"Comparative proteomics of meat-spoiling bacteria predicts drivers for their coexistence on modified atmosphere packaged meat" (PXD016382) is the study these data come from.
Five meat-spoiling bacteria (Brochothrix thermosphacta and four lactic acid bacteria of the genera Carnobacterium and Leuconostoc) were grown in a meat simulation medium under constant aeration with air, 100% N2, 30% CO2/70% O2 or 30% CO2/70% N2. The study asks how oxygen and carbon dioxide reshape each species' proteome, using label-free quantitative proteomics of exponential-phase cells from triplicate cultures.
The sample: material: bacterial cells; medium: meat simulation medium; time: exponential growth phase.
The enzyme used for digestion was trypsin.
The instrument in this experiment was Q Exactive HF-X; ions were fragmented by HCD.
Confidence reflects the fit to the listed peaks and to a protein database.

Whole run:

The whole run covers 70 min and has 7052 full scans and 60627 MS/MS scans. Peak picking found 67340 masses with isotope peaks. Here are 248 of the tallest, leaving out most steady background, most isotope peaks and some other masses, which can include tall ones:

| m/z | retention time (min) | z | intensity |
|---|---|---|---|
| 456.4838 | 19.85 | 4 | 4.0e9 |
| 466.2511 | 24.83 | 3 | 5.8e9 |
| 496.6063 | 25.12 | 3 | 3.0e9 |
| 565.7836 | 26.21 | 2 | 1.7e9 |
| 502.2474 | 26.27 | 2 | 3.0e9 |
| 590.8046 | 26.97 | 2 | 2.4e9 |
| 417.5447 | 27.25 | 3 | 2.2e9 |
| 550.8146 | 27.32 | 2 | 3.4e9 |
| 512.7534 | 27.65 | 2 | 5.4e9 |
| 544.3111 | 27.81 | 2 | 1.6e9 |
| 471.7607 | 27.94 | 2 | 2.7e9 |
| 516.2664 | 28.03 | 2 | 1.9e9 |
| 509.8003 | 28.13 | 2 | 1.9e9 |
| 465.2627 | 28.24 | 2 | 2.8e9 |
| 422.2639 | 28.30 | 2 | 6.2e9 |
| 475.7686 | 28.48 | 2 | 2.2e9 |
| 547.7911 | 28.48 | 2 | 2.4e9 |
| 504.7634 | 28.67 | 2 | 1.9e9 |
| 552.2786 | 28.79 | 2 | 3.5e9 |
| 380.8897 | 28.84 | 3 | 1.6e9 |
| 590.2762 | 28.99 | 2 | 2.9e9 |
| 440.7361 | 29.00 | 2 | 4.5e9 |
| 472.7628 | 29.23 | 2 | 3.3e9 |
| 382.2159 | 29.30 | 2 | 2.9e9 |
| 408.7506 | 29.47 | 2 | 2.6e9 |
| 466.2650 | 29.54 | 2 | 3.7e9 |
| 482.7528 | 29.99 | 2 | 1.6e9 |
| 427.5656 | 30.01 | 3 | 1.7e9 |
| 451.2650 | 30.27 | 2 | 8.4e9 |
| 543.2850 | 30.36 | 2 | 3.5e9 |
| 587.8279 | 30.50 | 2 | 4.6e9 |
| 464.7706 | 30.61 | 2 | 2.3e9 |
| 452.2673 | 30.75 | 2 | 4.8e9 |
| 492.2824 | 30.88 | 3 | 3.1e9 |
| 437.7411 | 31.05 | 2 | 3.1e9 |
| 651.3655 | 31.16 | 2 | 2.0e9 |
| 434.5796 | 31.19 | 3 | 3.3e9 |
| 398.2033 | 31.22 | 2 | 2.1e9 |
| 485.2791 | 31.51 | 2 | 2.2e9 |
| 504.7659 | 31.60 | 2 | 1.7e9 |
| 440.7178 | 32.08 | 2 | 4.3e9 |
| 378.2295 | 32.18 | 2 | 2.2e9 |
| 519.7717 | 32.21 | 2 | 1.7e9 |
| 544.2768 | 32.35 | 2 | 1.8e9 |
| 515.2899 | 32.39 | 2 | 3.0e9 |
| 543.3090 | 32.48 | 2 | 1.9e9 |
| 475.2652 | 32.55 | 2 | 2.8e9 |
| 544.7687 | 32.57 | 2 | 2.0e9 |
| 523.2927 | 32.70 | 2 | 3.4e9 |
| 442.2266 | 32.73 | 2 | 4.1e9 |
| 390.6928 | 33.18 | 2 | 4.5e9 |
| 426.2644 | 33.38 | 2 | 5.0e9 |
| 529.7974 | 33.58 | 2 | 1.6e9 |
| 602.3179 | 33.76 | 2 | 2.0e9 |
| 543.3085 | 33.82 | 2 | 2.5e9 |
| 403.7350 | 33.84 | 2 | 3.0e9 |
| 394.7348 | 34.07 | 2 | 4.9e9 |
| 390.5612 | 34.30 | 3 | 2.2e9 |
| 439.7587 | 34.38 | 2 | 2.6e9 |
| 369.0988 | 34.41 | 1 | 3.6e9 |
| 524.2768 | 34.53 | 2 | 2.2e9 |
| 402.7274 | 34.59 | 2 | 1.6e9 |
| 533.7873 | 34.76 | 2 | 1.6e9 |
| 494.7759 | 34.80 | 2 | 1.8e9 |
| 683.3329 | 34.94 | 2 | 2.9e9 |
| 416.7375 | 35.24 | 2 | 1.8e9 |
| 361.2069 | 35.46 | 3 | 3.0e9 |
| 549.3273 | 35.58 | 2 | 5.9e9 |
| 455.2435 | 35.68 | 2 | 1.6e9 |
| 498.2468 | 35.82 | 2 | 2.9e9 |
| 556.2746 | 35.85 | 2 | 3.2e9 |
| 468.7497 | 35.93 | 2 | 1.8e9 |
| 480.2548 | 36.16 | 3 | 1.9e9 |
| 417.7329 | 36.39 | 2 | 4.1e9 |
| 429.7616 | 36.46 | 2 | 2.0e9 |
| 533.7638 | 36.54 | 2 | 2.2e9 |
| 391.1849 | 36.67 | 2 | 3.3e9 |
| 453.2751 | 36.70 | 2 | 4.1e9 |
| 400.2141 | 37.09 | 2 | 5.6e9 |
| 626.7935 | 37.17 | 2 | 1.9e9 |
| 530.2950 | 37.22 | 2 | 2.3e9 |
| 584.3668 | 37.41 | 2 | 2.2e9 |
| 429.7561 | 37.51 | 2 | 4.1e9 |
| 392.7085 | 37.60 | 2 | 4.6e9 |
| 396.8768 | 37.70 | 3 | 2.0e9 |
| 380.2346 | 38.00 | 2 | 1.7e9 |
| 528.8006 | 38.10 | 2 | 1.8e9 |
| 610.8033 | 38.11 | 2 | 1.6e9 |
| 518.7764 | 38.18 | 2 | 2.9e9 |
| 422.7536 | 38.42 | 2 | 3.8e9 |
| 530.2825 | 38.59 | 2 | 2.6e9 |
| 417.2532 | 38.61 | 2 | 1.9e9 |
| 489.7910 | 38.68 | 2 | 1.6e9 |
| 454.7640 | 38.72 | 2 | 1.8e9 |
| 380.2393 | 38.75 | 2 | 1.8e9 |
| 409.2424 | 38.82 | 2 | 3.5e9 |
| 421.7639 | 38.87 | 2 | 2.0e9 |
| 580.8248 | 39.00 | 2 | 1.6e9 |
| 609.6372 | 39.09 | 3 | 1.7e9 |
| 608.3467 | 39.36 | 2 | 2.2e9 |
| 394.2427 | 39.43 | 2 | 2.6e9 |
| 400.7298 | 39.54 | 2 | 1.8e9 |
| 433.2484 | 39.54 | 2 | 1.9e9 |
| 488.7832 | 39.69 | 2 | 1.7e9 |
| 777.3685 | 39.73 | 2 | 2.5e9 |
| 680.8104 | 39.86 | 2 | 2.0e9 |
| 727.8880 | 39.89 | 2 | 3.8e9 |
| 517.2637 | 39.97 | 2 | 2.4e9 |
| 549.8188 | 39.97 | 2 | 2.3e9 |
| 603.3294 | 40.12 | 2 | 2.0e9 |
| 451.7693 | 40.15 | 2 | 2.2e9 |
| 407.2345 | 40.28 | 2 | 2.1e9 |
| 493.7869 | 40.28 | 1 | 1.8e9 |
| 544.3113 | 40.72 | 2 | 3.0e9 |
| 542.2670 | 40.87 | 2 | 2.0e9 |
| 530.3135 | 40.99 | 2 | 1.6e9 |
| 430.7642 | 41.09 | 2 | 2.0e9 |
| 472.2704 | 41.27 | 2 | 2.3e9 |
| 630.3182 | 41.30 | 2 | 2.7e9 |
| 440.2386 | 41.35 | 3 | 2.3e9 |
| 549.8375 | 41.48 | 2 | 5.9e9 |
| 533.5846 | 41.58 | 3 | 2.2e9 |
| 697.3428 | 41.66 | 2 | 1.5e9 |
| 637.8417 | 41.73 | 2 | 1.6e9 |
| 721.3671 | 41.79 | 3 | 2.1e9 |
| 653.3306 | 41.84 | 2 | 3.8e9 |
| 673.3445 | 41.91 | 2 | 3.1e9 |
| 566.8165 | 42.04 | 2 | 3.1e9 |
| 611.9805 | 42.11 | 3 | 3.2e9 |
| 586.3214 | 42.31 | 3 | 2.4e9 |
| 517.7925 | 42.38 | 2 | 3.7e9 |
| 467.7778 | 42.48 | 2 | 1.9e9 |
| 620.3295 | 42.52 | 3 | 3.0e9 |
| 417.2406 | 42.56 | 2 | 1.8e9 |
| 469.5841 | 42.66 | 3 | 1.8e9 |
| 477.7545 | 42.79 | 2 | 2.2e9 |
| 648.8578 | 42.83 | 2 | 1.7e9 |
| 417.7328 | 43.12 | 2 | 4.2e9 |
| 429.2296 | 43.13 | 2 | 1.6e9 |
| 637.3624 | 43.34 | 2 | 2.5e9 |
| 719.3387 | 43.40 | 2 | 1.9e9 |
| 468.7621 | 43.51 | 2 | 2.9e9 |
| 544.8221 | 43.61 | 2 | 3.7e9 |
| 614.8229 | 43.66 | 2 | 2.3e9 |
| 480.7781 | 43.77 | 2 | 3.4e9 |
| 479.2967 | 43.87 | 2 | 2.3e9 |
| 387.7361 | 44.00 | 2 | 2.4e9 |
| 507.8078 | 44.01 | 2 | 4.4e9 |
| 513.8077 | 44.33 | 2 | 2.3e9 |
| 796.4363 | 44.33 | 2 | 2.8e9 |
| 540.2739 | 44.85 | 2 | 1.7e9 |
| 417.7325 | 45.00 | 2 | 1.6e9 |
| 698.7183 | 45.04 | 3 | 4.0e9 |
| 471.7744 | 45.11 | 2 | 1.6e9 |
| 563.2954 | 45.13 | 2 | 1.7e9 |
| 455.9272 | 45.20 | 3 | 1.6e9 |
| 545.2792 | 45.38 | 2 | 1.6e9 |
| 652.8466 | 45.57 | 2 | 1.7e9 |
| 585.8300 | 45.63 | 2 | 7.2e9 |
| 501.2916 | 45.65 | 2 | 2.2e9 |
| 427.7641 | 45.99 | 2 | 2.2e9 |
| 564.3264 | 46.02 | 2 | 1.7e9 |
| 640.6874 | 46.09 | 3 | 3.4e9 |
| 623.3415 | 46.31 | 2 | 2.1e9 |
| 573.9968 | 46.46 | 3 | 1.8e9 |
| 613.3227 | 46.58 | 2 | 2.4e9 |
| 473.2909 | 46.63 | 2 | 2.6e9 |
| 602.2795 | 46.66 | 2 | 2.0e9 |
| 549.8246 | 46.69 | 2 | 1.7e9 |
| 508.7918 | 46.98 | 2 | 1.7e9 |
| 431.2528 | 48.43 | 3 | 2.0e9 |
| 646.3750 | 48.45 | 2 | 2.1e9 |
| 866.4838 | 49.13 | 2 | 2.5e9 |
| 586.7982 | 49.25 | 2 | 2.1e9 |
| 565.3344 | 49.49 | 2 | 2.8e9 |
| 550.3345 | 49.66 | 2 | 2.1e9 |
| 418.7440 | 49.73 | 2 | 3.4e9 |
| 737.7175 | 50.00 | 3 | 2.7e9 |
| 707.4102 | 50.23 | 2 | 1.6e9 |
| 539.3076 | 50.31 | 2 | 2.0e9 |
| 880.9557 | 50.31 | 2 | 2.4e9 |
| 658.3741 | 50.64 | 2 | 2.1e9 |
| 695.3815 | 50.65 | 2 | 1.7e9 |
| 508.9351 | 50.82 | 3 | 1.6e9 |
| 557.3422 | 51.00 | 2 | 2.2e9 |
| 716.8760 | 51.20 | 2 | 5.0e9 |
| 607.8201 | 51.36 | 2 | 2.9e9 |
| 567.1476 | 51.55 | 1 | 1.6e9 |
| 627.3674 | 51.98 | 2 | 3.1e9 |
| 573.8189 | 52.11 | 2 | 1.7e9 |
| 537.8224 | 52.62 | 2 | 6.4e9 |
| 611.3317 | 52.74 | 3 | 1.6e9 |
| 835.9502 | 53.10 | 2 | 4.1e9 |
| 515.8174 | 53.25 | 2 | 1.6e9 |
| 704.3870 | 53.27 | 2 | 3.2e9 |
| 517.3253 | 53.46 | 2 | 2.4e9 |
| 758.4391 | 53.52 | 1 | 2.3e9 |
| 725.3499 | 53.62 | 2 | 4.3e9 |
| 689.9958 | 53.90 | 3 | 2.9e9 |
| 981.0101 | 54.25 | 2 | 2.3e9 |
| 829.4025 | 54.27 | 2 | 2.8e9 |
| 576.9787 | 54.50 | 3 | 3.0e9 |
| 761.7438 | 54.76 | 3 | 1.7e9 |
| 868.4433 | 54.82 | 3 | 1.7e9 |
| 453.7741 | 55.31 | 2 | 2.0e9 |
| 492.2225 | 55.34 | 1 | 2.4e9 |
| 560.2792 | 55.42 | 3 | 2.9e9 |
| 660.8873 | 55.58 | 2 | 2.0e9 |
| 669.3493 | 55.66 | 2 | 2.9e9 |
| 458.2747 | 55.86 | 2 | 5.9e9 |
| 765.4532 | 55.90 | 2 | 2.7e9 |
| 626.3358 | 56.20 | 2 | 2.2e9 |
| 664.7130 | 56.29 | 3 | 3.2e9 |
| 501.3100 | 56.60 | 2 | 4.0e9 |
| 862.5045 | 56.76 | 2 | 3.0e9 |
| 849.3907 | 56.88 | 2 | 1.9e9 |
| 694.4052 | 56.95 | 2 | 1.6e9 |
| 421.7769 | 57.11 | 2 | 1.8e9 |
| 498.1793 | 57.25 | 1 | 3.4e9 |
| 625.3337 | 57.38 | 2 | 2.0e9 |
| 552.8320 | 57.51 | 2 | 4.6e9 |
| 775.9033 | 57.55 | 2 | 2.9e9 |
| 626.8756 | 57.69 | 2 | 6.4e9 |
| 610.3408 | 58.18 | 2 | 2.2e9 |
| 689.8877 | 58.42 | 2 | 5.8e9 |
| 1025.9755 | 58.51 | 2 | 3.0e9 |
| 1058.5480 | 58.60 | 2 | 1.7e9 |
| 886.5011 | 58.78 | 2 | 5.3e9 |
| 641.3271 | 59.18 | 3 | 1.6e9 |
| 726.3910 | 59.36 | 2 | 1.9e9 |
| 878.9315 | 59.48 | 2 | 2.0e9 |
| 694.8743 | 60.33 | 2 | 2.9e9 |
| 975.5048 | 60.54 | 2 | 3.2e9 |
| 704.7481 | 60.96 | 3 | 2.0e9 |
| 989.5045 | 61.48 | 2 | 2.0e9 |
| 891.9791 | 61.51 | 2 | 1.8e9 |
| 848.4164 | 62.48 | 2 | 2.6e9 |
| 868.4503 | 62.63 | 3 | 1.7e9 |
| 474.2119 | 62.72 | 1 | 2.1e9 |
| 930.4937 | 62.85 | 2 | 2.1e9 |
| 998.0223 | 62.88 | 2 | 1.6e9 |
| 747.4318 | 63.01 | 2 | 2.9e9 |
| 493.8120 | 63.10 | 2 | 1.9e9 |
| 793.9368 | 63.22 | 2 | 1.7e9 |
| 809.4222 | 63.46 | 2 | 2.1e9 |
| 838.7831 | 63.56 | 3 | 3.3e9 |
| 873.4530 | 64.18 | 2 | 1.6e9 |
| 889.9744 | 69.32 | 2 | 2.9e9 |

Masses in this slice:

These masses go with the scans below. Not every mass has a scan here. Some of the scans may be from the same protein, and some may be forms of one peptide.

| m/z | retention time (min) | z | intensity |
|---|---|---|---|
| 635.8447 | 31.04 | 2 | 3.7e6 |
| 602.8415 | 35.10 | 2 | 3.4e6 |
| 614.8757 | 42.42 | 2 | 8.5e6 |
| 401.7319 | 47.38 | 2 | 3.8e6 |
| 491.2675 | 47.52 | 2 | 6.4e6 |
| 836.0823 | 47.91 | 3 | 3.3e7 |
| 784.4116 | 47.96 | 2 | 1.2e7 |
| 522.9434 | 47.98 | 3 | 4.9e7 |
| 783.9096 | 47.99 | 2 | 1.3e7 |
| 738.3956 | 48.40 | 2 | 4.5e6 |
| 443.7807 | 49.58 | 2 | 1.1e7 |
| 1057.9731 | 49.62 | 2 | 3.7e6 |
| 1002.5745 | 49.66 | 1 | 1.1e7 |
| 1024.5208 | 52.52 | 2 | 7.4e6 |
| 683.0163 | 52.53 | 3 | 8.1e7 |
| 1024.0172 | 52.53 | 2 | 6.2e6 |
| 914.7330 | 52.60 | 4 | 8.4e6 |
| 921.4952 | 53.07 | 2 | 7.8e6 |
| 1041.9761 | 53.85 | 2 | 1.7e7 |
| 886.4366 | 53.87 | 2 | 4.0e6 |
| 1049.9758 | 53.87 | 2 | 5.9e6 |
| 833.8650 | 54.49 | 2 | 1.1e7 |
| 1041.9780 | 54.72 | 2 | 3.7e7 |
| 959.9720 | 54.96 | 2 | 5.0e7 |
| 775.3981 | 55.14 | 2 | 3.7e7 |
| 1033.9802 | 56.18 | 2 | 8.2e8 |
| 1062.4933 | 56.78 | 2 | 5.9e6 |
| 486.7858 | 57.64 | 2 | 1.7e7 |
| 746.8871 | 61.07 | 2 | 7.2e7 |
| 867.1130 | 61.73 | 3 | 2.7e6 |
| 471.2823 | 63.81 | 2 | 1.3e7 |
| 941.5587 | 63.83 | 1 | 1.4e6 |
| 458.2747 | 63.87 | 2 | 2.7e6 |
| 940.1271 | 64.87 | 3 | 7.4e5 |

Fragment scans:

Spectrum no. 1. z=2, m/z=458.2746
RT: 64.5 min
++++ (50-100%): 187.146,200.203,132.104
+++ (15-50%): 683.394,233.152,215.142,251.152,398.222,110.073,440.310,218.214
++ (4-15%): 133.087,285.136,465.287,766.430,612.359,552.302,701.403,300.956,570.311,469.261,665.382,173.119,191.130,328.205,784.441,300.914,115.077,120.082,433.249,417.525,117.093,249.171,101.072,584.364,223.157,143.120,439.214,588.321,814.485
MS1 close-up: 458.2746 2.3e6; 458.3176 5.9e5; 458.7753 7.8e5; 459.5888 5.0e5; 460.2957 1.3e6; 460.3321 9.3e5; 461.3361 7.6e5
Fragment matches:
* 132.104 = y1 +L
* 233.152 = y2 +T
* 588.321 = y5 +HFA
* 701.403 = y6 +L
* 814.485 = y7 +L
* 215.142 = b2 +TL
* 465.287 = b4 +LH
* 612.359 = b5 +F
* 683.394 = b6 +A
* 784.441 = b7 +T
* 433.249 = y4-H2O
* 570.311 = y5-H2O
* 665.382 = b6-H2O
* 766.430 = b7-H2O
* 187.146 = a2
* 584.364 = a5
* 223.157 = int. LH-CO
* 251.152 = int. LH
* 285.136 = int. HF
* 398.222 = int. LHF
* 469.261 = int. LHFA
* 110.073 = Imm-H
* 120.082 = Imm-F
Sequences that fit: {"TLLHFATL": "99%"}

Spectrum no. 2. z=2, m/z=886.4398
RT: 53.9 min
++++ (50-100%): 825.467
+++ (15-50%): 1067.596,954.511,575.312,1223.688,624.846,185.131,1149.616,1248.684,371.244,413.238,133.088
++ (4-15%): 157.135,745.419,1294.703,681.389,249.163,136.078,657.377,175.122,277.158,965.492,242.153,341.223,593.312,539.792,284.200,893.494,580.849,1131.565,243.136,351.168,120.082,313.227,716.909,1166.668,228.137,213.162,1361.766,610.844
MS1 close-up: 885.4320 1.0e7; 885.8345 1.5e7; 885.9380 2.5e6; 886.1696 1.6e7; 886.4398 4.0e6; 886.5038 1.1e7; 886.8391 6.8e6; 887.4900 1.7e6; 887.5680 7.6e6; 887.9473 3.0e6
Fragment matches: no assignments
Sequences that fit: unassigned

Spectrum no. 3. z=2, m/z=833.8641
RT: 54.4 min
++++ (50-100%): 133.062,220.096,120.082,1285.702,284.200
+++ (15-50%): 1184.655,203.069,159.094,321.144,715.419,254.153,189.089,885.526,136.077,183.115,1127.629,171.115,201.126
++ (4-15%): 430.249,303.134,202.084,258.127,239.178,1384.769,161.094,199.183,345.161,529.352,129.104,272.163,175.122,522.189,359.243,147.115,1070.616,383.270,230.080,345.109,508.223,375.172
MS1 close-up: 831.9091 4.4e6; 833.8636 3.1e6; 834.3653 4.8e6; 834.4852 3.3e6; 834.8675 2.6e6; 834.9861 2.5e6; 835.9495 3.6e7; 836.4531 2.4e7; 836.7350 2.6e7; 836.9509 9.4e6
Fragment matches:
* 133.062 = y1 +N
* 220.096 = y2 +S
* 321.144 = y3 +T
* 201.126 = b2 +IS
* 272.163 = b3 +A
* 202.084 = y2-H2O
* 203.069 = y2-NH3
* 303.134 = y3-H2O
* 183.115 = b2-H2O
* 254.153 = b3-H2O
* 161.094 = int. TS-CO
* 189.089 = int. TS
* 230.080 = int. DN
* 258.127 = int. AW
* 345.161 = int. SAW
* 508.223 = int. SAWY
* 522.189 = int. YDNE
* 120.082 = Imm-F
* 136.077 = Imm-Y
* 159.094 = Imm-W
Sequences that fit: {"ISAWYDNEYGFTSN": "90%"}

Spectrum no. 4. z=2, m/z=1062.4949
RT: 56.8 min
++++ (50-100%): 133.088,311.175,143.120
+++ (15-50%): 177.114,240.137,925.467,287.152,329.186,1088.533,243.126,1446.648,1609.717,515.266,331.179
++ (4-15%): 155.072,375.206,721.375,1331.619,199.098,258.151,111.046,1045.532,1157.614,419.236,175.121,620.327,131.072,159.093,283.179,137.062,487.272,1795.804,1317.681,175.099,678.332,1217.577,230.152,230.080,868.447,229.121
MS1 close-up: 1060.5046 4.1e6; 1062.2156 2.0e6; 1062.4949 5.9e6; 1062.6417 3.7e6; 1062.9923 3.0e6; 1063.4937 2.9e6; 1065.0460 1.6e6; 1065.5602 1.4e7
Fragment matches:
* 175.121 = y1 +R
* 620.327 = y5
* 721.375 = y6 +T
* 868.447 = y7 +F
* 925.467 = y8 +G
* 1088.533 = y9 +Y
* 1217.577 = y10 +E
* 1331.619 = y11 +N
* 1446.648 = y12 +D
* 1609.717 = y13 +Y
* 1795.804 = y14 +W
* 258.151 = b2 +[Carbamidomethyl]-IS
* 329.186 = b3 +A
* 515.266 = b4 +W
* 678.332 = b5 +Y
* 240.137 = b2-H2O
* 311.175 = b3-H2O
* 143.120 = a1
* 230.152 = a2
* 487.272 = a4
* 230.080 = int. DN
* 159.093 = Imm-W
Sequences that fit: {"[Carbamidomethyl]-ISAWYDNEYGFTSNMIR": "75%", "something else": "25%"}

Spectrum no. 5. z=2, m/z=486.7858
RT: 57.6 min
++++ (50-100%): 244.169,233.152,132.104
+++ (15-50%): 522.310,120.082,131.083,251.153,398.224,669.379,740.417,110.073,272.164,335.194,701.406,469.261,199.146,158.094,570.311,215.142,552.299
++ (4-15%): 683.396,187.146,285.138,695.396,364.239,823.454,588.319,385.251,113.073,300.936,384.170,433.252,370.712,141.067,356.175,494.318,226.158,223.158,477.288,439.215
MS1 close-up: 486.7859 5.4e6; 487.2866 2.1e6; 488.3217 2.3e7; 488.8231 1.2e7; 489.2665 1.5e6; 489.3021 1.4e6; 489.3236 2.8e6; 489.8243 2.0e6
Relative to scan 1, the neutral mass is about 57.02 Da heavier. The peaks in common include that scan's y1, y2, y5 and y6. Moved by the same mass: scan 1's b2 to 272.164, b4 to 522.310, b5 to 669.379, b6 to 740.417.
Fragment matches:
* 132.104 = y1 +L
* 233.152 = y2 +T
* 588.319 = y5 +HFA
* 701.406 = y6 +L
* 272.164 = b2 +[Carbamidomethyl]-TL
* 385.251 = b3 +L
* 522.310 = b4 +H
* 669.379 = b5 +F
* 335.194 = b5++
* 740.417 = b6 +A
* 370.712 = b6++
* 215.142 = y2-H2O
* 433.252 = y4-H2O
* 570.311 = y5-H2O
* 683.396 = y6-H2O
* 823.454 = b7-H2O
* 131.083 = a1
* 244.169 = a2
* 494.318 = a4
* 223.158 = int. LH-CO
* 251.153 = int. LH
* 285.138 = int. HF
* 356.175 = int. HFA
* 364.239 = int. LLH
* 398.224 = int. LHF
* 469.261 = int. LHFA
* 110.073 = Imm-H
* 120.082 = Imm-F
Sequences that fit: {"[Carbamidomethyl]-TLLHFATL": "70%", "something else": "30%"}

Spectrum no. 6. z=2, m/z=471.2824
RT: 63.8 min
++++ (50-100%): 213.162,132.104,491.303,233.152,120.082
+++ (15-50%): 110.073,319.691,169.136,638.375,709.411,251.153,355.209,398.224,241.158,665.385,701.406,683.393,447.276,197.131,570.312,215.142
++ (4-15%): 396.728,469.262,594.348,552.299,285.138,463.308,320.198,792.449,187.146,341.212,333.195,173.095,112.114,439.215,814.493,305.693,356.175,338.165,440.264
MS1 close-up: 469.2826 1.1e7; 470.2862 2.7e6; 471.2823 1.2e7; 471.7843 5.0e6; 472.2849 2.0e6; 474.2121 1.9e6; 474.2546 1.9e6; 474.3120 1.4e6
Relative to scan 1, the neutral mass is about 26.02 Da heavier. Recurring here: that scan's y1, y2, y6 and y7. Shifted by that mass: scan 1's b2 to 241.158, b4 to 491.303, b5 to 638.375, b6 to 709.411.
Fragment matches:
* 132.104 = y1 +L
* 233.152 = y2 +T
* 701.406 = y6
* 814.493 = y7 +L
* 241.158 = b2 +[Delta:H(2)C(2)]-TL
* 491.303 = b4 +LH
* 638.375 = b5 +F
* 319.691 = b5++
* 709.411 = b6 +A
* 355.209 = b6++
* 215.142 = y2-H2O
* 570.312 = y5-H2O
* 683.393 = y6-H2O
* 792.449 = b7-H2O
* 396.728 = b7-H2O++
* 213.162 = a2
* 463.308 = a4
* 173.095 = int. AT
* 251.153 = int. LH
* 285.138 = int. HF
* 356.175 = int. HFA
* 398.224 = int. LHF
* 469.262 = int. LHFA
* 110.073 = Imm-H
* 120.082 = Imm-F
Sequences that fit: {"[Delta:H(2)C(2)]-TLLHFATL": "85%", "something else": "15%"}

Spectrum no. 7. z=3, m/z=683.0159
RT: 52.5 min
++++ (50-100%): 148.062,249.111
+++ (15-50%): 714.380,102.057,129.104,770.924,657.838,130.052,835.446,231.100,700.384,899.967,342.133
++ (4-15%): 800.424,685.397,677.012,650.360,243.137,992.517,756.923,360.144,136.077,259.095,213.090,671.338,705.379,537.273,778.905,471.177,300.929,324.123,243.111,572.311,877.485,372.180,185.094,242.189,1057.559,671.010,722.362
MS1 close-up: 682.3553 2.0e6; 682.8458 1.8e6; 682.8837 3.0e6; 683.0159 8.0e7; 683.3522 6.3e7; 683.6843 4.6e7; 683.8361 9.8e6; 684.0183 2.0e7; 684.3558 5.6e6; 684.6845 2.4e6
Fragment matches:
* 148.062 = y1 +E
* 249.111 = y2 +T
* 242.189 = b2 +KL
* 572.311 = b5 +SNE
* 685.397 = b6 +I
* 800.424 = b7 +D
* 1057.559 = b9 +KE
* 657.838 = b12++ +AGE
* 714.380 = b13++ +I
* 770.924 = b14++ +L
* 835.446 = b15++ +E
* 899.967 = b16++ +E
* 130.052 = y1-H2O
* 231.100 = y2-H2O
* 360.144 = y3-H2O
* 705.379 = b13-H2O++
* 677.012 = precursor-H2O+++
* 243.137 = int. EI
* 259.095 = int. EE
* 372.180 = int. LEE
* 102.057 = Imm-E
Sequences that fit: {"KLSNEIDKEAGEILEETE": "99%"}

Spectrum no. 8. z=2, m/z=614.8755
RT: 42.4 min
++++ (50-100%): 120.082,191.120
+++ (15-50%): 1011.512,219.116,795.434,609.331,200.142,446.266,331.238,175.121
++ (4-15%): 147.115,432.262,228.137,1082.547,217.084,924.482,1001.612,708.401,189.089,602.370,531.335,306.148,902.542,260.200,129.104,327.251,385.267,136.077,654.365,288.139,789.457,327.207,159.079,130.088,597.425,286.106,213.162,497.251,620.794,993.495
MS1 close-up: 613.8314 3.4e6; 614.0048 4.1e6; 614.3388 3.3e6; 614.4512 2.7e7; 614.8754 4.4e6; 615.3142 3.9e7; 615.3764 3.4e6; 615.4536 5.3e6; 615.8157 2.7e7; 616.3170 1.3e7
Fragment matches:
* 147.115 = y1 +K
* 789.457 = y7
* 902.542 = y8 +I
* 1001.612 = y9 +V
* 228.137 = b2 +NI
* 327.207 = b3 +V
* 129.104 = y1-H2O
* 130.088 = y1-NH3
* 200.142 = a2
Sequences that fit: {"NIVINQTVTVK": "85%", "something else": "15%"}

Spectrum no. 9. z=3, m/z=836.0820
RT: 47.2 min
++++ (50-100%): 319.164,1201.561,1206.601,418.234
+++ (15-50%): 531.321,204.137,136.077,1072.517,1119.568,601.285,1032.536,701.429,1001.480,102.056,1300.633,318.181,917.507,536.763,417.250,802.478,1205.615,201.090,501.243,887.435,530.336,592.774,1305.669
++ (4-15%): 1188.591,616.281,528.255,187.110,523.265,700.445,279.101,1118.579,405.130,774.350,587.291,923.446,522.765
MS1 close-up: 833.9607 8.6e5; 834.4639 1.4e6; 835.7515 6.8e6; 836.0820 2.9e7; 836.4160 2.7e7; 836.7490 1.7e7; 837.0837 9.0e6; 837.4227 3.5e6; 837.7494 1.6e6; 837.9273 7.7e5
Fragment matches: no assignments
Sequences that fit: no peptide assigned

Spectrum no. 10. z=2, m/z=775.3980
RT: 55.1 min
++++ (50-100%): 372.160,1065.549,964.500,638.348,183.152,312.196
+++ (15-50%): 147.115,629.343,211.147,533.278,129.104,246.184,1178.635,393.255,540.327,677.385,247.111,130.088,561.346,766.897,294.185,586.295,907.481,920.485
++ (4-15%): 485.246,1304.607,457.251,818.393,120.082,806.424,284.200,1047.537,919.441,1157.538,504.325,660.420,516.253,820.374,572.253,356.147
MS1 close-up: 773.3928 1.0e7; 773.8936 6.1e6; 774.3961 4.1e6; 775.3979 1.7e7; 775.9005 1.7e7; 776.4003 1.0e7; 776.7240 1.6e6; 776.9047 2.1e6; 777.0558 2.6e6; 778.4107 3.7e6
Fragment matches:
* 147.115 = y1 +K
* 246.184 = y2 +V
* 393.255 = y3 +F
* 540.327 = y4 +F
* 677.385 = y5 +H
* 806.424 = y6 +E
* 907.481 = y7 +T
* 964.500 = y8 +G
* 1065.549 = y9 +T
* 533.278 = y9++
* 1178.635 = y10 +L
* 638.348 = y11++ +P
* 372.160 = b3 +[Gln->pyro-Glu]-QYP
* 485.246 = b4 +L
* 586.295 = b5 +T
* 1157.538 = b10
* 1304.607 = b11 +F
* 129.104 = y1-H2O
* 130.088 = y1-NH3
* 1047.537 = y9-H2O
* 629.343 = y11-H2O++
* 247.111 = a2
* 457.251 = a4
* 183.152 = int. PL-CO
* 211.147 = int. PL
* 294.185 = int. PLT-H2O
* 312.196 = int. PLT
* 120.082 = Imm-F
Sequences that fit: {"[Gln->pyro-Glu]-QYPLTGTEHFFVK": "99%"}

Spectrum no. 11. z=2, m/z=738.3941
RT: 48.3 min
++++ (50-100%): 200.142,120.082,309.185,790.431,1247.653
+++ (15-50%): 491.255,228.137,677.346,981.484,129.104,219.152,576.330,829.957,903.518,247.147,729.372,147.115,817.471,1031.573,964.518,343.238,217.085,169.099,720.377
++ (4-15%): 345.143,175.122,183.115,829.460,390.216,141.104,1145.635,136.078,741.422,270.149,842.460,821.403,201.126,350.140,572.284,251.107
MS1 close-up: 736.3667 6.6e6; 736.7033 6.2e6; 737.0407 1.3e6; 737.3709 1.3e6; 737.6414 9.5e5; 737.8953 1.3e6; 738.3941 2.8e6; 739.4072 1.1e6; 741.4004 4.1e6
Fragment matches:
* 175.122 = y1 +R
* 390.216 = y3 +SQ
* 677.346 = y5 +WT
* 790.431 = y6 +I
* 903.518 = y7 +I
* 1031.573 = y8 +Q
* 1247.653 = y10 +SE
* 228.137 = b2 +NI
* 200.142 = a2
* 729.372 = precursor-NH3++
* 183.115 = int. IS-H2O
* 201.126 = int. IS
* 217.085 = int. SE
* 345.143 = int. SEQ
Sequences that fit: {"NISEQIIWTSQR isolated at M+1": "99%"}

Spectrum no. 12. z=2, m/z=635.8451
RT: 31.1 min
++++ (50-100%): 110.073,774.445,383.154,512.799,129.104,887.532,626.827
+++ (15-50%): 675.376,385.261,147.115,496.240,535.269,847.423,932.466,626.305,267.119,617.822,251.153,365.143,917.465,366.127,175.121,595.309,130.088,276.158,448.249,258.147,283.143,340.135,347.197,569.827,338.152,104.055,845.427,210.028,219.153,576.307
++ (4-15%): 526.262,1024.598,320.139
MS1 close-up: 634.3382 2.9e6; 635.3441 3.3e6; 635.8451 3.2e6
Fragment matches:
* 147.115 = y1 +K
* 276.158 = y2 +E
* 347.197 = y3 +A
* 448.249 = y4 +T
* 576.307 = y5 +Q
* 675.376 = y6 +V
* 774.445 = y7 +V
* 887.532 = y8 +L
* 1024.598 = y9 +H
* 512.799 = y9++
* 569.827 = y10++ +N
* 383.154 = b3 +MNH
* 496.240 = b4 +L
* 595.309 = b5 +V
* 129.104 = y1-H2O
* 130.088 = y1-NH3
* 258.147 = y2-H2O
* 365.143 = b3-H2O
* 366.127 = b3-NH3
* 626.827 = precursor-NH3++
* 251.153 = int. HL
* 104.055 = Imm-M
* 110.073 = Imm-H
Sequences that fit: {"MNHLVVQTAEK isolated at M+1": "99%"}

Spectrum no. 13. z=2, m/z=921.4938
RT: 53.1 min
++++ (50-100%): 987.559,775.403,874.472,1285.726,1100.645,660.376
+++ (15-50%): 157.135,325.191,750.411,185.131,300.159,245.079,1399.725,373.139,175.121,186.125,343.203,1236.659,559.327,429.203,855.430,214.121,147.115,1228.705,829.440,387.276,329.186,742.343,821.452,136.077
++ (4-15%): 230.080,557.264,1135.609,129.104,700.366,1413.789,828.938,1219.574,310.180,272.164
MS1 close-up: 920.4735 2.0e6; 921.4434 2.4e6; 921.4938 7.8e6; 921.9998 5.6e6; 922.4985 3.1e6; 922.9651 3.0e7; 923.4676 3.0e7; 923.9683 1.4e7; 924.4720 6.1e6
Fragment matches:
* 175.121 = y1 +R
* 387.276 = y3 +VI
* 559.327 = y5 +GD
* 660.376 = y6 +T
* 775.403 = y7 +D
* 874.472 = y8 +V
* 987.559 = y9 +L
* 1100.645 = y10 +L
* 1228.705 = y11 +Q
* 1285.726 = y12 +G
* 1413.789 = y13 +Q
* 829.440 = y15++ +DE
* 185.131 = b2 +AI
* 300.159 = b3 +D
* 429.203 = b4 +E
* 557.264 = b5 +Q
* 742.343 = b7 +GQ
* 855.430 = b8 +L
* 157.135 = a2
* 272.164 = a3
* 245.079 = int. DE
* 373.139 = int. DEQ
Sequences that fit: {"AIDEQGQLLVDTGDVIR": "99%"}

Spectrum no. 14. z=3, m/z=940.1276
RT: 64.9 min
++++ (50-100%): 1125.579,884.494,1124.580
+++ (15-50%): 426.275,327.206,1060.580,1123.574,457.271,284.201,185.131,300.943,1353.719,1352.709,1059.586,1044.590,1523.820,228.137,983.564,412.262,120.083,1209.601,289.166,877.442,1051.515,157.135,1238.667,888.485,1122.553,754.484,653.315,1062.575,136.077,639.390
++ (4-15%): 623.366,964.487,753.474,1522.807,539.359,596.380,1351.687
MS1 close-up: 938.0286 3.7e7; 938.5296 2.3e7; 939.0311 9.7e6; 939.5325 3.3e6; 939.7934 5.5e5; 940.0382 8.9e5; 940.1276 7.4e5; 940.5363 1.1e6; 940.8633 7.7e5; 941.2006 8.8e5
Fragment matches: no assignments
Sequences that fit: unknown

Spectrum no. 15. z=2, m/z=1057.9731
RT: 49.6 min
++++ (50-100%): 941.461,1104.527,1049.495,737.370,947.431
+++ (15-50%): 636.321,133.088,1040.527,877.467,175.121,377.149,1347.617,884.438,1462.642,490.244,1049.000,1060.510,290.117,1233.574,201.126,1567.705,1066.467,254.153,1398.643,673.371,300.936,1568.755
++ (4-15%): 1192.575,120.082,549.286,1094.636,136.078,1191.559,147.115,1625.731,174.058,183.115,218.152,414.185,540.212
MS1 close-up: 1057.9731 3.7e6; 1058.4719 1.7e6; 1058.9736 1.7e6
Fragment matches:
* 175.121 = y1 +R
* 549.286 = y4 +NM[Oxidation]I
* 636.321 = y5 +S
* 737.370 = y6 +T
* 884.438 = y7 +F
* 941.461 = y8 +G
* 1104.527 = y9 +Y
* 1233.574 = y10 +E
* 1347.617 = y11 +N
* 1462.642 = y12 +D
* 201.126 = b2 +IS
* 673.371 = y6-CH4SO
* 877.467 = y8-CH4SO
* 1040.527 = y9-CH4SO
* 1398.643 = y12-CH4SO
* 183.115 = b2-H2O
* 254.153 = b3-H2O
* 290.117 = int. AW[Dioxidation]
* 377.149 = int. SAW[Dioxidation]
* 540.212 = int. SAW[Dioxidation]Y
* 120.082 = Imm-F
* 136.078 = Imm-Y
Sequences that fit: {"ISAW[Dioxidation]YDNEYGFTSNM[Oxidation]IR": "90%"}

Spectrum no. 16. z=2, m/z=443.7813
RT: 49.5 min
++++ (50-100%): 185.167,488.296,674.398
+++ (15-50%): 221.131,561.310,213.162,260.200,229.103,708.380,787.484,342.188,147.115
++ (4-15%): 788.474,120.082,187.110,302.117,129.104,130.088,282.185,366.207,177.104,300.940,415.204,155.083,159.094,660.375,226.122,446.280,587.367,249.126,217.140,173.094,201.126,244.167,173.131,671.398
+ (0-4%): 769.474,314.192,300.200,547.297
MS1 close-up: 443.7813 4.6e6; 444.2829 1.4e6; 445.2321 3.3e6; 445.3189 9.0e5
Fragment matches:
* 147.115 = y1 +K
* 260.200 = y2 +I
* 488.296 = y4 +PM
* 587.367 = y5 +V
* 674.398 = y6 +S
* 787.484 = y7 +L
* 213.162 = b2 +VL
* 129.104 = y1-H2O
* 130.088 = y1-NH3
* 769.474 = y7-H2O
* 282.185 = b3-H2O
* 185.167 = a2
* 173.131 = int. LS-CO
* 187.110 = int. SV
* 201.126 = int. LS
* 229.103 = int. PM
* 342.188 = int. PMI
* 415.204 = int. SVPM
Sequences that fit: {"VLSVPMIK": "99%"}

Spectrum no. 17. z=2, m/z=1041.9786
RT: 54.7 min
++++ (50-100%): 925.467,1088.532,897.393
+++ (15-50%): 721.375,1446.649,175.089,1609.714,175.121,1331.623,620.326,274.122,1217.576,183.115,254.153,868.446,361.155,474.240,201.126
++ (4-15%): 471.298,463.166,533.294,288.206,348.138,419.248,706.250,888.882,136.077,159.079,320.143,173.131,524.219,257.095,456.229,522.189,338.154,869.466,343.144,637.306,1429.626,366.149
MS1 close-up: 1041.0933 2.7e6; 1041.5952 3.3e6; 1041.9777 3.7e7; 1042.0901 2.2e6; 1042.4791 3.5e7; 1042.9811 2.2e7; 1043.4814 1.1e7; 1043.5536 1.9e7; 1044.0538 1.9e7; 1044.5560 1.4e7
Fragment matches:
* 175.121 = y1 +R
* 288.206 = y2 +I
* 419.248 = y3 +M
* 533.294 = y4 +N
* 620.326 = y5 +S
* 721.375 = y6 +T
* 868.446 = y7 +F
* 925.467 = y8 +G
* 1088.532 = y9 +Y
* 1217.576 = y10 +E
* 1331.623 = y11 +N
* 1446.649 = y12 +D
* 1609.714 = y13 +Y
* 201.126 = b2 +IS
* 474.240 = b4 +AW[Oxidation]
* 637.306 = b5 +Y
* 1429.626 = y12-NH3
* 897.393 = y14-H2O++
* 183.115 = b2-H2O
* 254.153 = b3-H2O
* 456.229 = b4-H2O
* 173.131 = a2
* 159.079 = int. SA
* 274.122 = int. AW[Oxidation]
* 338.154 = int. W[Oxidation]Y-CO
* 343.144 = int. SAW[Oxidation]-H2O
* 361.155 = int. SAW[Oxidation]
* 366.149 = int. W[Oxidation]Y
* 522.189 = int. YDNE
* 524.219 = int. SAW[Oxidation]Y
* 136.077 = Imm-Y
Sequences that fit: {"ISAW[Oxidation]YDNEYGFTSNMIR": "75%", "something else": "25%"}

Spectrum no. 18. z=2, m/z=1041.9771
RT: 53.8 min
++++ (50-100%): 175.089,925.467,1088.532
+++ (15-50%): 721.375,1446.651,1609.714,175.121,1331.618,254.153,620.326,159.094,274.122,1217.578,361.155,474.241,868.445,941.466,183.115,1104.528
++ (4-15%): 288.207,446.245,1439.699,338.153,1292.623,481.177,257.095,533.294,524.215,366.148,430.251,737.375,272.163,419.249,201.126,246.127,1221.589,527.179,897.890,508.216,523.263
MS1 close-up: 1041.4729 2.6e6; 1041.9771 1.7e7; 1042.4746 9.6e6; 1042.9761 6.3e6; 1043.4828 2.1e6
Fragment matches:
* 175.121 = y1 +R
* 288.207 = y2 +I
* 419.249 = y3 +M
* 533.294 = y4 +N
* 620.326 = y5 +S
* 721.375 = y6 +T
* 868.445 = y7 +F
* 925.467 = y8 +G
* 1088.532 = y9 +Y
* 1217.578 = y10 +E
* 1331.618 = y11 +N
* 1446.651 = y12 +D
* 1609.714 = y13 +Y
* 201.126 = b2 +IS
* 272.163 = b3 +A
* 474.241 = b4 +W[Oxidation]
* 897.890 = y14-NH3++
* 183.115 = b2-H2O
* 254.153 = b3-H2O
* 446.245 = a4
* 246.127 = int. AW[Oxidation]-CO
* 274.122 = int. AW[Oxidation]
* 338.153 = int. W[Oxidation]Y-CO
* 361.155 = int. SAW[Oxidation]
* 366.148 = int. W[Oxidation]Y
* 481.177 = int. W[Oxidation]YD
* 159.094 = Imm-W
Sequences that fit: {"ISAW[Oxidation]YDNEYGFTSNMIR": "99%"}

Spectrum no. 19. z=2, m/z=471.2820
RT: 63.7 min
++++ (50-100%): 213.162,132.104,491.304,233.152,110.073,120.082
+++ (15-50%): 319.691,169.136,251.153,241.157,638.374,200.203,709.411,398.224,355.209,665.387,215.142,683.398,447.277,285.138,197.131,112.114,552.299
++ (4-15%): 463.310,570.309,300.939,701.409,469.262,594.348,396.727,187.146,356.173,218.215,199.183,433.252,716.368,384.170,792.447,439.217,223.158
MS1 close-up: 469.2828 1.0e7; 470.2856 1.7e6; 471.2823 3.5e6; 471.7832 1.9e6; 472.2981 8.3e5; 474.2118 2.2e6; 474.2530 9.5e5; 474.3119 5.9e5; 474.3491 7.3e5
The same precursor as scan 6 and at about the same time. Shared peaks include scan 6's b4, b5, b5++, b6, b6++, y1, y2 and y6.
Fragment matches:
* 132.104 = y1 +L
* 233.152 = y2 +T
* 701.409 = y6
* 241.157 = b2 +[Delta:H(2)C(2)]-TL
* 491.304 = b4 +LH
* 638.374 = b5 +F
* 319.691 = b5++
* 709.411 = b6 +A
* 355.209 = b6++
* 215.142 = y2-H2O
* 433.252 = y4-H2O
* 570.309 = y5-H2O
* 683.398 = y6-H2O
* 792.447 = b7-H2O
* 396.727 = b7-H2O++
* 213.162 = a2
* 463.310 = a4
* 223.158 = int. LH-CO
* 251.153 = int. LH
* 285.138 = int. HF
* 356.173 = int. HFA
* 398.224 = int. LHF
* 469.262 = int. LHFA
* 110.073 = Imm-H
* 120.082 = Imm-F
Sequences that fit: {"[Delta:H(2)C(2)]-TLLHFATL": "85%", "something else": "15%"}

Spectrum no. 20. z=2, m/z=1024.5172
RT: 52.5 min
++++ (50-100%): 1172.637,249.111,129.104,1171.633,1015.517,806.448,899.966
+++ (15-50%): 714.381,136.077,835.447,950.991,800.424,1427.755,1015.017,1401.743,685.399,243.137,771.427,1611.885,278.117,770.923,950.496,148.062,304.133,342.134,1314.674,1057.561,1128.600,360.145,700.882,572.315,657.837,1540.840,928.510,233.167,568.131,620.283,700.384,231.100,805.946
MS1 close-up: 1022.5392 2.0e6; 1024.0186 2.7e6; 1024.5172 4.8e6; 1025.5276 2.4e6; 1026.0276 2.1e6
Fragment matches:
* 148.062 = y1 +E
* 249.111 = y2 +T
* 620.283 = y5 +LEE
* 572.315 = b5
* 685.399 = b6 +I
* 800.424 = b7 +D
* 928.510 = b8 +K
* 1057.561 = b9 +E
* 1128.600 = b10 +A
* 1314.674 = b12 +GE
* 657.837 = b12++
* 1427.755 = b13 +I
* 714.381 = b13++
* 1540.840 = b14 +L
* 770.923 = b14++
* 835.447 = b15++ +E
* 899.966 = b16++ +E
* 950.496 = b17++ +T
* 231.100 = y2-H2O
* 360.145 = y3-H2O
* 1015.017 = precursor-H2O++
* 1015.517 = precursor-NH3++
* 243.137 = int. EI
* 771.427 = b14++ M+1
* 950.991 = b17++ M+1
Sequences that fit: {"KLSNEIDKEAGEILEETE isolated at M+1": "99%"}

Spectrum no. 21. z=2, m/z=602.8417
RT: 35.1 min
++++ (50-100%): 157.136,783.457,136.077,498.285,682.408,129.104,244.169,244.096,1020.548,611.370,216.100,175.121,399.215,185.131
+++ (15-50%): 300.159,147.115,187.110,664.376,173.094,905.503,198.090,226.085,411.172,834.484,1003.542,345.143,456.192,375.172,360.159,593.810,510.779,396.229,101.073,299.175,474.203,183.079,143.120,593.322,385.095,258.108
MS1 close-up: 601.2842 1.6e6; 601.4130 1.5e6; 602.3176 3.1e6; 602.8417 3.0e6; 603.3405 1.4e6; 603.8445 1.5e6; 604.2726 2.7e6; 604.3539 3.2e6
Fragment matches:
* 147.115 = y1 +K
* 244.169 = y2 +P
* 1020.548 = y10
* 510.779 = y10++
* 185.131 = b2 +AL
* 129.104 = y1-H2O
* 396.229 = b5-H2O
* 157.136 = a2
* 300.159 = int. AID
* 136.077 = Imm-Y
Sequences that fit: {"ALTGAIDGVYPK": "45%", "something else": "55%"}
Another precursor seems to contribute: EAGYTAIVSHR (2+, m/z 602.31): y1 175.121, y3 399.215, y4 498.285, y5 611.370, y6 682.408, y7 783.457, y9 1003.542

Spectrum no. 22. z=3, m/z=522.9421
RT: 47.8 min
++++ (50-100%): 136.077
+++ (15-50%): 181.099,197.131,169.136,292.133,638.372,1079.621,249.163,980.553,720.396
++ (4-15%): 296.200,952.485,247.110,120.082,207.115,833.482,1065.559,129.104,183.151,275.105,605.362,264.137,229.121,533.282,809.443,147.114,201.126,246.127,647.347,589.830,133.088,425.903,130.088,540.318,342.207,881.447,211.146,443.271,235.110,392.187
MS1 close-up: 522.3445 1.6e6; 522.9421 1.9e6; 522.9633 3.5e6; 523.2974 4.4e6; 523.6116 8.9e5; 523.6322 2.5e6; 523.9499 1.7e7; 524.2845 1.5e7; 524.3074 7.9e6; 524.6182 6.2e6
Fragment matches:
* 147.114 = y1 +K
* 197.131 = y3++ +FV
* 533.282 = y9++
* 425.903 = y11+++ +PL
* 292.133 = b2 +QY
* 129.104 = y1-H2O
* 130.088 = y1-NH3
* 275.105 = b2-NH3
* 264.137 = a2
* 120.082 = Imm-F
* 136.077 = Imm-Y
Sequences that fit: {"QYPLTGTEHFFVK": "90%"}
Another precursor seems to contribute: YQPVVFLDATTGKK (3+, m/z 522.96): y7 720.396, y8 833.482, y9 980.553, y10 1079.621

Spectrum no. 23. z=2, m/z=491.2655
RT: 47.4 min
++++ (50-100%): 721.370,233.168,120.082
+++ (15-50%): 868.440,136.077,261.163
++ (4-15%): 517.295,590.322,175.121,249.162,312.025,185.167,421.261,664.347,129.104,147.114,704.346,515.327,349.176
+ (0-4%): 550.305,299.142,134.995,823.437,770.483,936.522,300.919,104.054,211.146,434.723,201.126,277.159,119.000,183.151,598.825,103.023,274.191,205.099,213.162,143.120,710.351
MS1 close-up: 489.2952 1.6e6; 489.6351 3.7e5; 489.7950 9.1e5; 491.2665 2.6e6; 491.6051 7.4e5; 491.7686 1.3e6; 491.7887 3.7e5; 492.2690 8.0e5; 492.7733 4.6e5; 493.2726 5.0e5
Fragment matches:
* 175.121 = y1 +R
* 274.191 = y2 +V
* 421.261 = y3 +F
* 550.305 = y4 +E
* 664.347 = y5 +N
* 721.370 = y6 +G
* 868.440 = y7 +F
* 434.723 = y7++
* 261.163 = b2 +LF
* 704.346 = y6-NH3
* 233.168 = a2
* 205.099 = int. FG
* 120.082 = Imm-F
Sequences that fit: {"LFGNEFVR": "98%"}

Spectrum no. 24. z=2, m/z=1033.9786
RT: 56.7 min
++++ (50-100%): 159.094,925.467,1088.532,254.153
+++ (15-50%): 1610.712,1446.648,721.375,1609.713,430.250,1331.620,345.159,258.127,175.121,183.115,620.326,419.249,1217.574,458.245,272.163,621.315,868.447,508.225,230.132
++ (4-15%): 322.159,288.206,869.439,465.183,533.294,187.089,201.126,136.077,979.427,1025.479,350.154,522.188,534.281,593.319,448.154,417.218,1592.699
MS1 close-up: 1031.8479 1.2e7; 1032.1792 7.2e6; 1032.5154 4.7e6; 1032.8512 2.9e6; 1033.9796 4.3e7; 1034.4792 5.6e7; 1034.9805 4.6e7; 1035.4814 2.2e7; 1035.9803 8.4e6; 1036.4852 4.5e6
Against scan 18, the neutral mass is about 16.00 Da lighter. The peaks in common include scan 18's y6, y7, y8, y9, y10, y11, y12 and y13. Shifted by that mass: scan 18's b4 to 458.245.
Fragment matches:
* 175.121 = y1 +R
* 288.206 = y2 +I
* 419.249 = y3 +M
* 533.294 = y4 +N
* 620.326 = y5 +S
* 721.375 = y6 +T
* 868.447 = y7 +F
* 925.467 = y8 +G
* 1088.532 = y9 +Y
* 1217.574 = y10 +E
* 1331.620 = y11 +N
* 1446.648 = y12 +D
* 1609.713 = y13 +Y
* 201.126 = b2 +IS
* 272.163 = b3 +A
* 458.245 = b4 +W
* 621.315 = b5 +Y
* 979.427 = b8 +DNE
* 1592.699 = y13-NH3
* 183.115 = b2-H2O
* 254.153 = b3-H2O
* 430.250 = a4
* 593.319 = a5
* 230.132 = int. AW-CO
* 258.127 = int. AW
* 322.159 = int. WY-CO
* 345.159 = int. SAW
* 350.154 = int. WY
* 465.183 = int. WYD
* 508.225 = int. SAWY
* 522.188 = int. YDNE
* 136.077 = Imm-Y
* 159.094 = Imm-W
* 1610.712 = y13 M+1
Sequences that fit: {"ISAWYDNEYGFTSNMIR": "99%"}

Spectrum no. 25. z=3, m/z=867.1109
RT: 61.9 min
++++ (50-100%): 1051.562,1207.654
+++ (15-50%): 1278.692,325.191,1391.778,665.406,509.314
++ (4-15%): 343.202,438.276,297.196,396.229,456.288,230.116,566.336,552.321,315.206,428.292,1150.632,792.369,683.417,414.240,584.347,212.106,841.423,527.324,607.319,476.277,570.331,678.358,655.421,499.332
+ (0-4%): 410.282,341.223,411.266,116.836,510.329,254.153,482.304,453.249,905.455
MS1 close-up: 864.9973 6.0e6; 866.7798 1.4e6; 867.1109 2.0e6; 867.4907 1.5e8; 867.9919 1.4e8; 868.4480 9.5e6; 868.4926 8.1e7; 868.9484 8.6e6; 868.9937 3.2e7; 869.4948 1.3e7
Fragment matches: no assignments
Sequences that fit: none found

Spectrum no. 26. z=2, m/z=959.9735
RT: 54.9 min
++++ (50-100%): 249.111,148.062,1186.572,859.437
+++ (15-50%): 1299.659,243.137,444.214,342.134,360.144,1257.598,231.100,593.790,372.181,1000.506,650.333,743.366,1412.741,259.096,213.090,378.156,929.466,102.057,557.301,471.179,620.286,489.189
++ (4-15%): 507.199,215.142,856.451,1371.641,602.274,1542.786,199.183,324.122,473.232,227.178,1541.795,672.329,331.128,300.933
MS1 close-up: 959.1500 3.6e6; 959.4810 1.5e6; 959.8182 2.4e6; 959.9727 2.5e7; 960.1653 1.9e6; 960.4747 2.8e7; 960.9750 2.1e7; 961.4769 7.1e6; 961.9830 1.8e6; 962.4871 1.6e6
Compared with scan 7, this peptide measures about 128.09 Da lighter. The peaks in common include that scan's y1 and y2. Moved by the same mass, divided by the ion's charge: that scan's b5 to 444.214 (b4 here), b6 to 557.301 (b5 here), b7 to 672.329 (b6 here), b9 to 929.466 (b8 here), b12++ to 593.790 (b11++ here).
Fragment matches:
* 148.062 = y1 +E
* 249.111 = y2 +T
* 378.156 = y3 +E
* 507.199 = y4 +E
* 620.286 = y5 +L
* 444.214 = b4
* 557.301 = b5 +I
* 672.329 = b6 +D
* 929.466 = b8 +KE
* 1000.506 = b9 +A
* 1186.572 = b11 +GE
* 593.790 = b11++
* 1299.659 = b12 +I
* 650.333 = b12++
* 1412.741 = b13 +L
* 1541.795 = b14 +E
* 231.100 = y2-H2O
* 360.144 = y3-H2O
* 489.189 = y4-H2O
* 602.274 = y5-H2O
* 199.183 = int. IL-CO
* 215.142 = int. EI-CO
* 227.178 = int. IL
* 243.137 = int. EI
* 259.096 = int. EE
* 331.128 = int. SNE
* 372.181 = int. LEE
* 473.232 = int. LEET
* 102.057 = Imm-E
* 1542.786 = b14 M+1
Sequences that fit: {"LSNEIDKEAGEILEETE": "99%"}

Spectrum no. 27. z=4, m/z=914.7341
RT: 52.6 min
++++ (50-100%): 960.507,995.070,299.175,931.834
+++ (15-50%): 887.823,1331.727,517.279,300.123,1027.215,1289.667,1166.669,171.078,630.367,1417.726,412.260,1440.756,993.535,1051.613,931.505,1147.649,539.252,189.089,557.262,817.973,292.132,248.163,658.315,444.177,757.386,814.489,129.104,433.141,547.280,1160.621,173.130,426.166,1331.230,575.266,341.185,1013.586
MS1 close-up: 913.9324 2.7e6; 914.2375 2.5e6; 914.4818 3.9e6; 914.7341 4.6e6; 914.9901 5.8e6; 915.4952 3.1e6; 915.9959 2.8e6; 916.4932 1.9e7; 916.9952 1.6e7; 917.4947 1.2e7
Fragment matches: no assignments
Sequences that fit: not identified

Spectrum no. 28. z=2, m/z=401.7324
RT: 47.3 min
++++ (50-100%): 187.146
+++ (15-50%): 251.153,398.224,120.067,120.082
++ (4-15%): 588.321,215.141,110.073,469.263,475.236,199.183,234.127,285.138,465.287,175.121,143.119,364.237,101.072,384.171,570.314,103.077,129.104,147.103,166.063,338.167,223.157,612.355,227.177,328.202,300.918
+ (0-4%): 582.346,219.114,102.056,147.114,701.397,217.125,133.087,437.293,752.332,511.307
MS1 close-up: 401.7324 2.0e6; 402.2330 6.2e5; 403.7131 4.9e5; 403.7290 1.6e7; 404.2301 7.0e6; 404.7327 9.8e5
Compared with scan 1, this peptide measures about 113.08 Da lighter. Shared peaks include scan 1's b2, b4 and b5. Moved by the same mass: that scan's y2 to 120.067 (y1 here), y5 to 475.236 (y4 here), y6 to 588.321 (y5 here), y7 to 701.397 (y6 here).
Fragment matches:
* 120.067 = y1 +T
* 475.236 = y4 +HFA
* 588.321 = y5 +L
* 701.397 = y6 +L
* 215.141 = b2 +TL
* 465.287 = b4 +LH
* 612.355 = b5 +F
* 102.056 = y1-H2O
* 570.314 = y5-H2O
* 187.146 = a2
* 437.293 = a4
* 199.183 = int. LL-CO
* 219.114 = int. FA
* 223.157 = int. LH-CO
* 227.177 = int. LL
* 251.153 = int. LH
* 285.138 = int. HF
* 364.237 = int. LLH
* 398.224 = int. LHF
* 469.263 = int. LHFA
* 511.307 = int. LLHF
* 110.073 = Imm-H
* 120.082 = Imm-F
Sequences that fit: {"TLLHFAT": "99%"}

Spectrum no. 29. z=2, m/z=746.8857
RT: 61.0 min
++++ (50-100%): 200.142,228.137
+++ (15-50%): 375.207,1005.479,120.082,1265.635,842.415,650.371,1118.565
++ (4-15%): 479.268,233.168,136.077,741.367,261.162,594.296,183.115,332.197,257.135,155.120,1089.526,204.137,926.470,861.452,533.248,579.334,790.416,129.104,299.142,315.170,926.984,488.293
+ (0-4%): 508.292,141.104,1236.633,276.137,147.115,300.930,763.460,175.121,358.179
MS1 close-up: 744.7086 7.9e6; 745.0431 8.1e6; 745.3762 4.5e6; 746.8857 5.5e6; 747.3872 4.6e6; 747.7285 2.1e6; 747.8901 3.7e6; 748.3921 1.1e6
Fragment matches:
* 147.115 = y1 +K
* 204.137 = y2 +G
* 332.197 = y3 +Q
* 479.268 = y4 +F
* 594.296 = y5 +D
* 741.367 = y6 +F
* 842.415 = y7 +T
* 1005.479 = y8 +Y
* 1118.565 = y9 +L
* 1265.635 = y10 +F
* 228.137 = b2 +NI
* 375.207 = b3 +F
* 488.293 = b4 +L
* 129.104 = y1-H2O
* 315.170 = y3-NH3
* 358.179 = b3-NH3
* 200.142 = a2
* 233.168 = int. IF-CO
* 261.162 = int. IF
* 276.137 = int. FQ
* 120.082 = Imm-F
* 136.077 = Imm-Y
Sequences that fit: {"NIFLYTFDFQGK": "99%"}

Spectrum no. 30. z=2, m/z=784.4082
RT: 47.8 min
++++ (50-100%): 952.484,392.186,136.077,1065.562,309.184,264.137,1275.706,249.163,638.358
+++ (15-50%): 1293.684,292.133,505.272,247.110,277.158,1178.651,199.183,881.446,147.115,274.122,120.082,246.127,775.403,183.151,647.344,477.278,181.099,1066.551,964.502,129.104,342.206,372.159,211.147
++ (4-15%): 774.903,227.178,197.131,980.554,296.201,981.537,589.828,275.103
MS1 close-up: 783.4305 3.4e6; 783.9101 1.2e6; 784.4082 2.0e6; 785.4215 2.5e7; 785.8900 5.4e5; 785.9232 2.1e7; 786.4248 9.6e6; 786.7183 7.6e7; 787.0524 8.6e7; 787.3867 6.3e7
Fragment matches:
* 147.115 = y1 +K
* 964.502 = y8
* 292.133 = b2 +QY
* 129.104 = y1-H2O
* 274.122 = b2-H2O
* 275.103 = b2-NH3
* 372.159 = b3-NH3
* 264.137 = a2
* 774.903 = precursor-H2O++
* 775.403 = precursor-NH3++
* 120.082 = Imm-F
* 136.077 = Imm-Y
Sequences that fit: {"QYPLTGTEHFFVK isolated at M+1": "30%", "something else": "70%"}

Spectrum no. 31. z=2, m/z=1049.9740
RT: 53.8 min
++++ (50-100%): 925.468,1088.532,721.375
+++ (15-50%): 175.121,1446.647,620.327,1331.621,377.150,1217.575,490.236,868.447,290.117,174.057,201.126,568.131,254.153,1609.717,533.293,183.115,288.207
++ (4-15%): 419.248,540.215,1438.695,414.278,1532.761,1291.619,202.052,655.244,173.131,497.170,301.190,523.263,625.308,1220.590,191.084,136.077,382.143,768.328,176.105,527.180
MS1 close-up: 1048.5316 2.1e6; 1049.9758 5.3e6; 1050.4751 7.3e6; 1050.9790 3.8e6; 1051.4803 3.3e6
Against scan 15, this peptide measures about 16.00 Da lighter. The peaks in common include that scan's b2 and y1. Moved by the same mass: that scan's y4 to 533.293, y5 to 620.327, y6 to 721.375, y7 to 868.447, y8 to 925.468.
Fragment matches:
* 175.121 = y1 +R
* 288.207 = y2 +I
* 419.248 = y3 +M
* 533.293 = y4 +N
* 620.327 = y5 +S
* 721.375 = y6 +T
* 868.447 = y7 +F
* 925.468 = y8 +G
* 1088.532 = y9 +Y
* 1217.575 = y10 +E
* 1331.621 = y11 +N
* 1446.647 = y12 +D
* 1609.717 = y13 +Y
* 201.126 = b2 +IS
* 490.236 = b4 +AW[Dioxidation]
* 768.328 = b6 +YD
* 183.115 = b2-H2O
* 254.153 = b3-H2O
* 173.131 = a2
* 290.117 = int. AW[Dioxidation]
* 377.150 = int. SAW[Dioxidation]
* 382.143 = int. W[Dioxidation]Y
* 497.170 = int. W[Dioxidation]YD
* 540.215 = int. SAW[Dioxidation]Y
* 136.077 = Imm-Y
Sequences that fit: {"ISAW[Dioxidation]YDNEYGFTSNMIR": "90%"}

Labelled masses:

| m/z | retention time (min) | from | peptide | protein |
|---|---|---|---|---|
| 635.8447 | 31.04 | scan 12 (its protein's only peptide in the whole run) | MNHLVVQTAEK isolated at M+1 | cas1 (rests on one peptide) |
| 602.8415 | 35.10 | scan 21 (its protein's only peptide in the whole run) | ALTGAIDGVYPK (only a guess) | Phage major capsid protein (A0AAW9K7Y9), if the peptide is right (rests on one peptide) |
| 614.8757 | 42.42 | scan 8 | NIVINQTVTVK | birA |
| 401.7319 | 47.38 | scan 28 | TLLHFAT | gap |
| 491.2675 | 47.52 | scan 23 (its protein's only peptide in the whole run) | LFGNEFVR | cas1 (rests on one peptide) |
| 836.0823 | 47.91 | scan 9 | unassigned | - |
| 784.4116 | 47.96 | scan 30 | QYPLTGTEHFFVK isolated at M+1 (only a guess) | GNAT family N-acetyltransferase (A0ABS7V443), if the peptide is right |
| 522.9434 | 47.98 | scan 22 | QYPLTGTEHFFVK | GNAT family N-acetyltransferase (A0ABS7V443) |
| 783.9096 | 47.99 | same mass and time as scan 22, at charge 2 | QYPLTGTEHFFVK | GNAT family N-acetyltransferase (A0ABS7V443) |
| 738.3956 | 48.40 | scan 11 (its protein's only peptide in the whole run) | NISEQIIWTSQR isolated at M+1 | cas1 (rests on one peptide) |
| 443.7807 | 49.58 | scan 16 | VLSVPMIK | birA |
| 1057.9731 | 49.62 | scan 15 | ISAW[Dioxidation]YDNEYGFTSNM[Oxidation]IR | gap |
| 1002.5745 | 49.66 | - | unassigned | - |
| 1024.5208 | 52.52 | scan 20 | KLSNEIDKEAGEILEETE isolated at M+1 | GNAT family N-acetyltransferase (A0ABS7V443) |
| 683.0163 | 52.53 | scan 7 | KLSNEIDKEAGEILEETE | GNAT family N-acetyltransferase (A0ABS7V443) |
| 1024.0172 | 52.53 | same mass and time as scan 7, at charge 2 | KLSNEIDKEAGEILEETE | GNAT family N-acetyltransferase (A0ABS7V443) |
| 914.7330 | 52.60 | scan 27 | unassigned | - |
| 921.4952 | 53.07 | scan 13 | AIDEQGQLLVDTGDVIR | birA |
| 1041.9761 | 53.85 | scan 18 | ISAW[Oxidation]YDNEYGFTSNMIR | gap |
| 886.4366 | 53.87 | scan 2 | unassigned | - |
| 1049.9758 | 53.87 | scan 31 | ISAW[Dioxidation]YDNEYGFTSNMIR | gap |
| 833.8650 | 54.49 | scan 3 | ISAWYDNEYGFTSN | gap |
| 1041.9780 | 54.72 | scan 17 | ISAW[Oxidation]YDNEYGFTSNMIR (uncertain) | gap, if the peptide is right |
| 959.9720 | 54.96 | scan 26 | LSNEIDKEAGEILEETE | GNAT family N-acetyltransferase (A0ABS7V443) |
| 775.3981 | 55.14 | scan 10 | [Gln->pyro-Glu]-QYPLTGTEHFFVK | GNAT family N-acetyltransferase (A0ABS7V443) |
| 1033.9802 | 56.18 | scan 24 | ISAWYDNEYGFTSNMIR | gap |
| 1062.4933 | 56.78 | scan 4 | [Carbamidomethyl]-ISAWYDNEYGFTSNMIR (uncertain) | gap, if the peptide is right |
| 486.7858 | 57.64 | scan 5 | [Carbamidomethyl]-TLLHFATL (uncertain) | gap, if the peptide is right |
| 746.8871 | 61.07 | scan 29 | NIFLYTFDFQGK | GNAT family N-acetyltransferase (A0ABS7V443) |
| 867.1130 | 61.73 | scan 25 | unassigned | - |
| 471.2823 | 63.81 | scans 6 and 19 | [Delta:H(2)C(2)]-TLLHFATL | gap |
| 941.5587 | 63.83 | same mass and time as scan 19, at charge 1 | [Delta:H(2)C(2)]-TLLHFATL | gap |
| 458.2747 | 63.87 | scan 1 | TLLHFATL | gap |
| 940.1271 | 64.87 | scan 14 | unassigned | - |

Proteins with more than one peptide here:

- Scans 1, 3, 6, 15, 18, 19, 24, 28 and 31: 4 peptides of Glyceraldehyde-3-phosphate dehydrogenase (gap, A0AB35FY40). These scans cover residues 314-338 of its 338 residues. Scans 4, 5 and 17 may belong here too.
- Scans 7, 10, 20, 22, 26 and 29: 4 peptides of GNAT family N-acetyltransferase (KIJ07_04635, A0ABS7V443). These scans cover residues 96-107 and 123-153 of its 153 residues. Scan 30 may belong here too.
- Scans 8, 13 and 16: 3 peptides of Bifunctional ligase/repressor BirA (birA, A0ABS7V111). These scans cover residues 64-71, 269-279 and 291-307 of its 326 residues.
- Scans 11, 12 and 23: 3 peptides of CRISPR-associated endonuclease Cas1 (cas1, A0AB35FYN8). These scans cover residues 18-28, 89-100 and 158-165 of its 290 residues.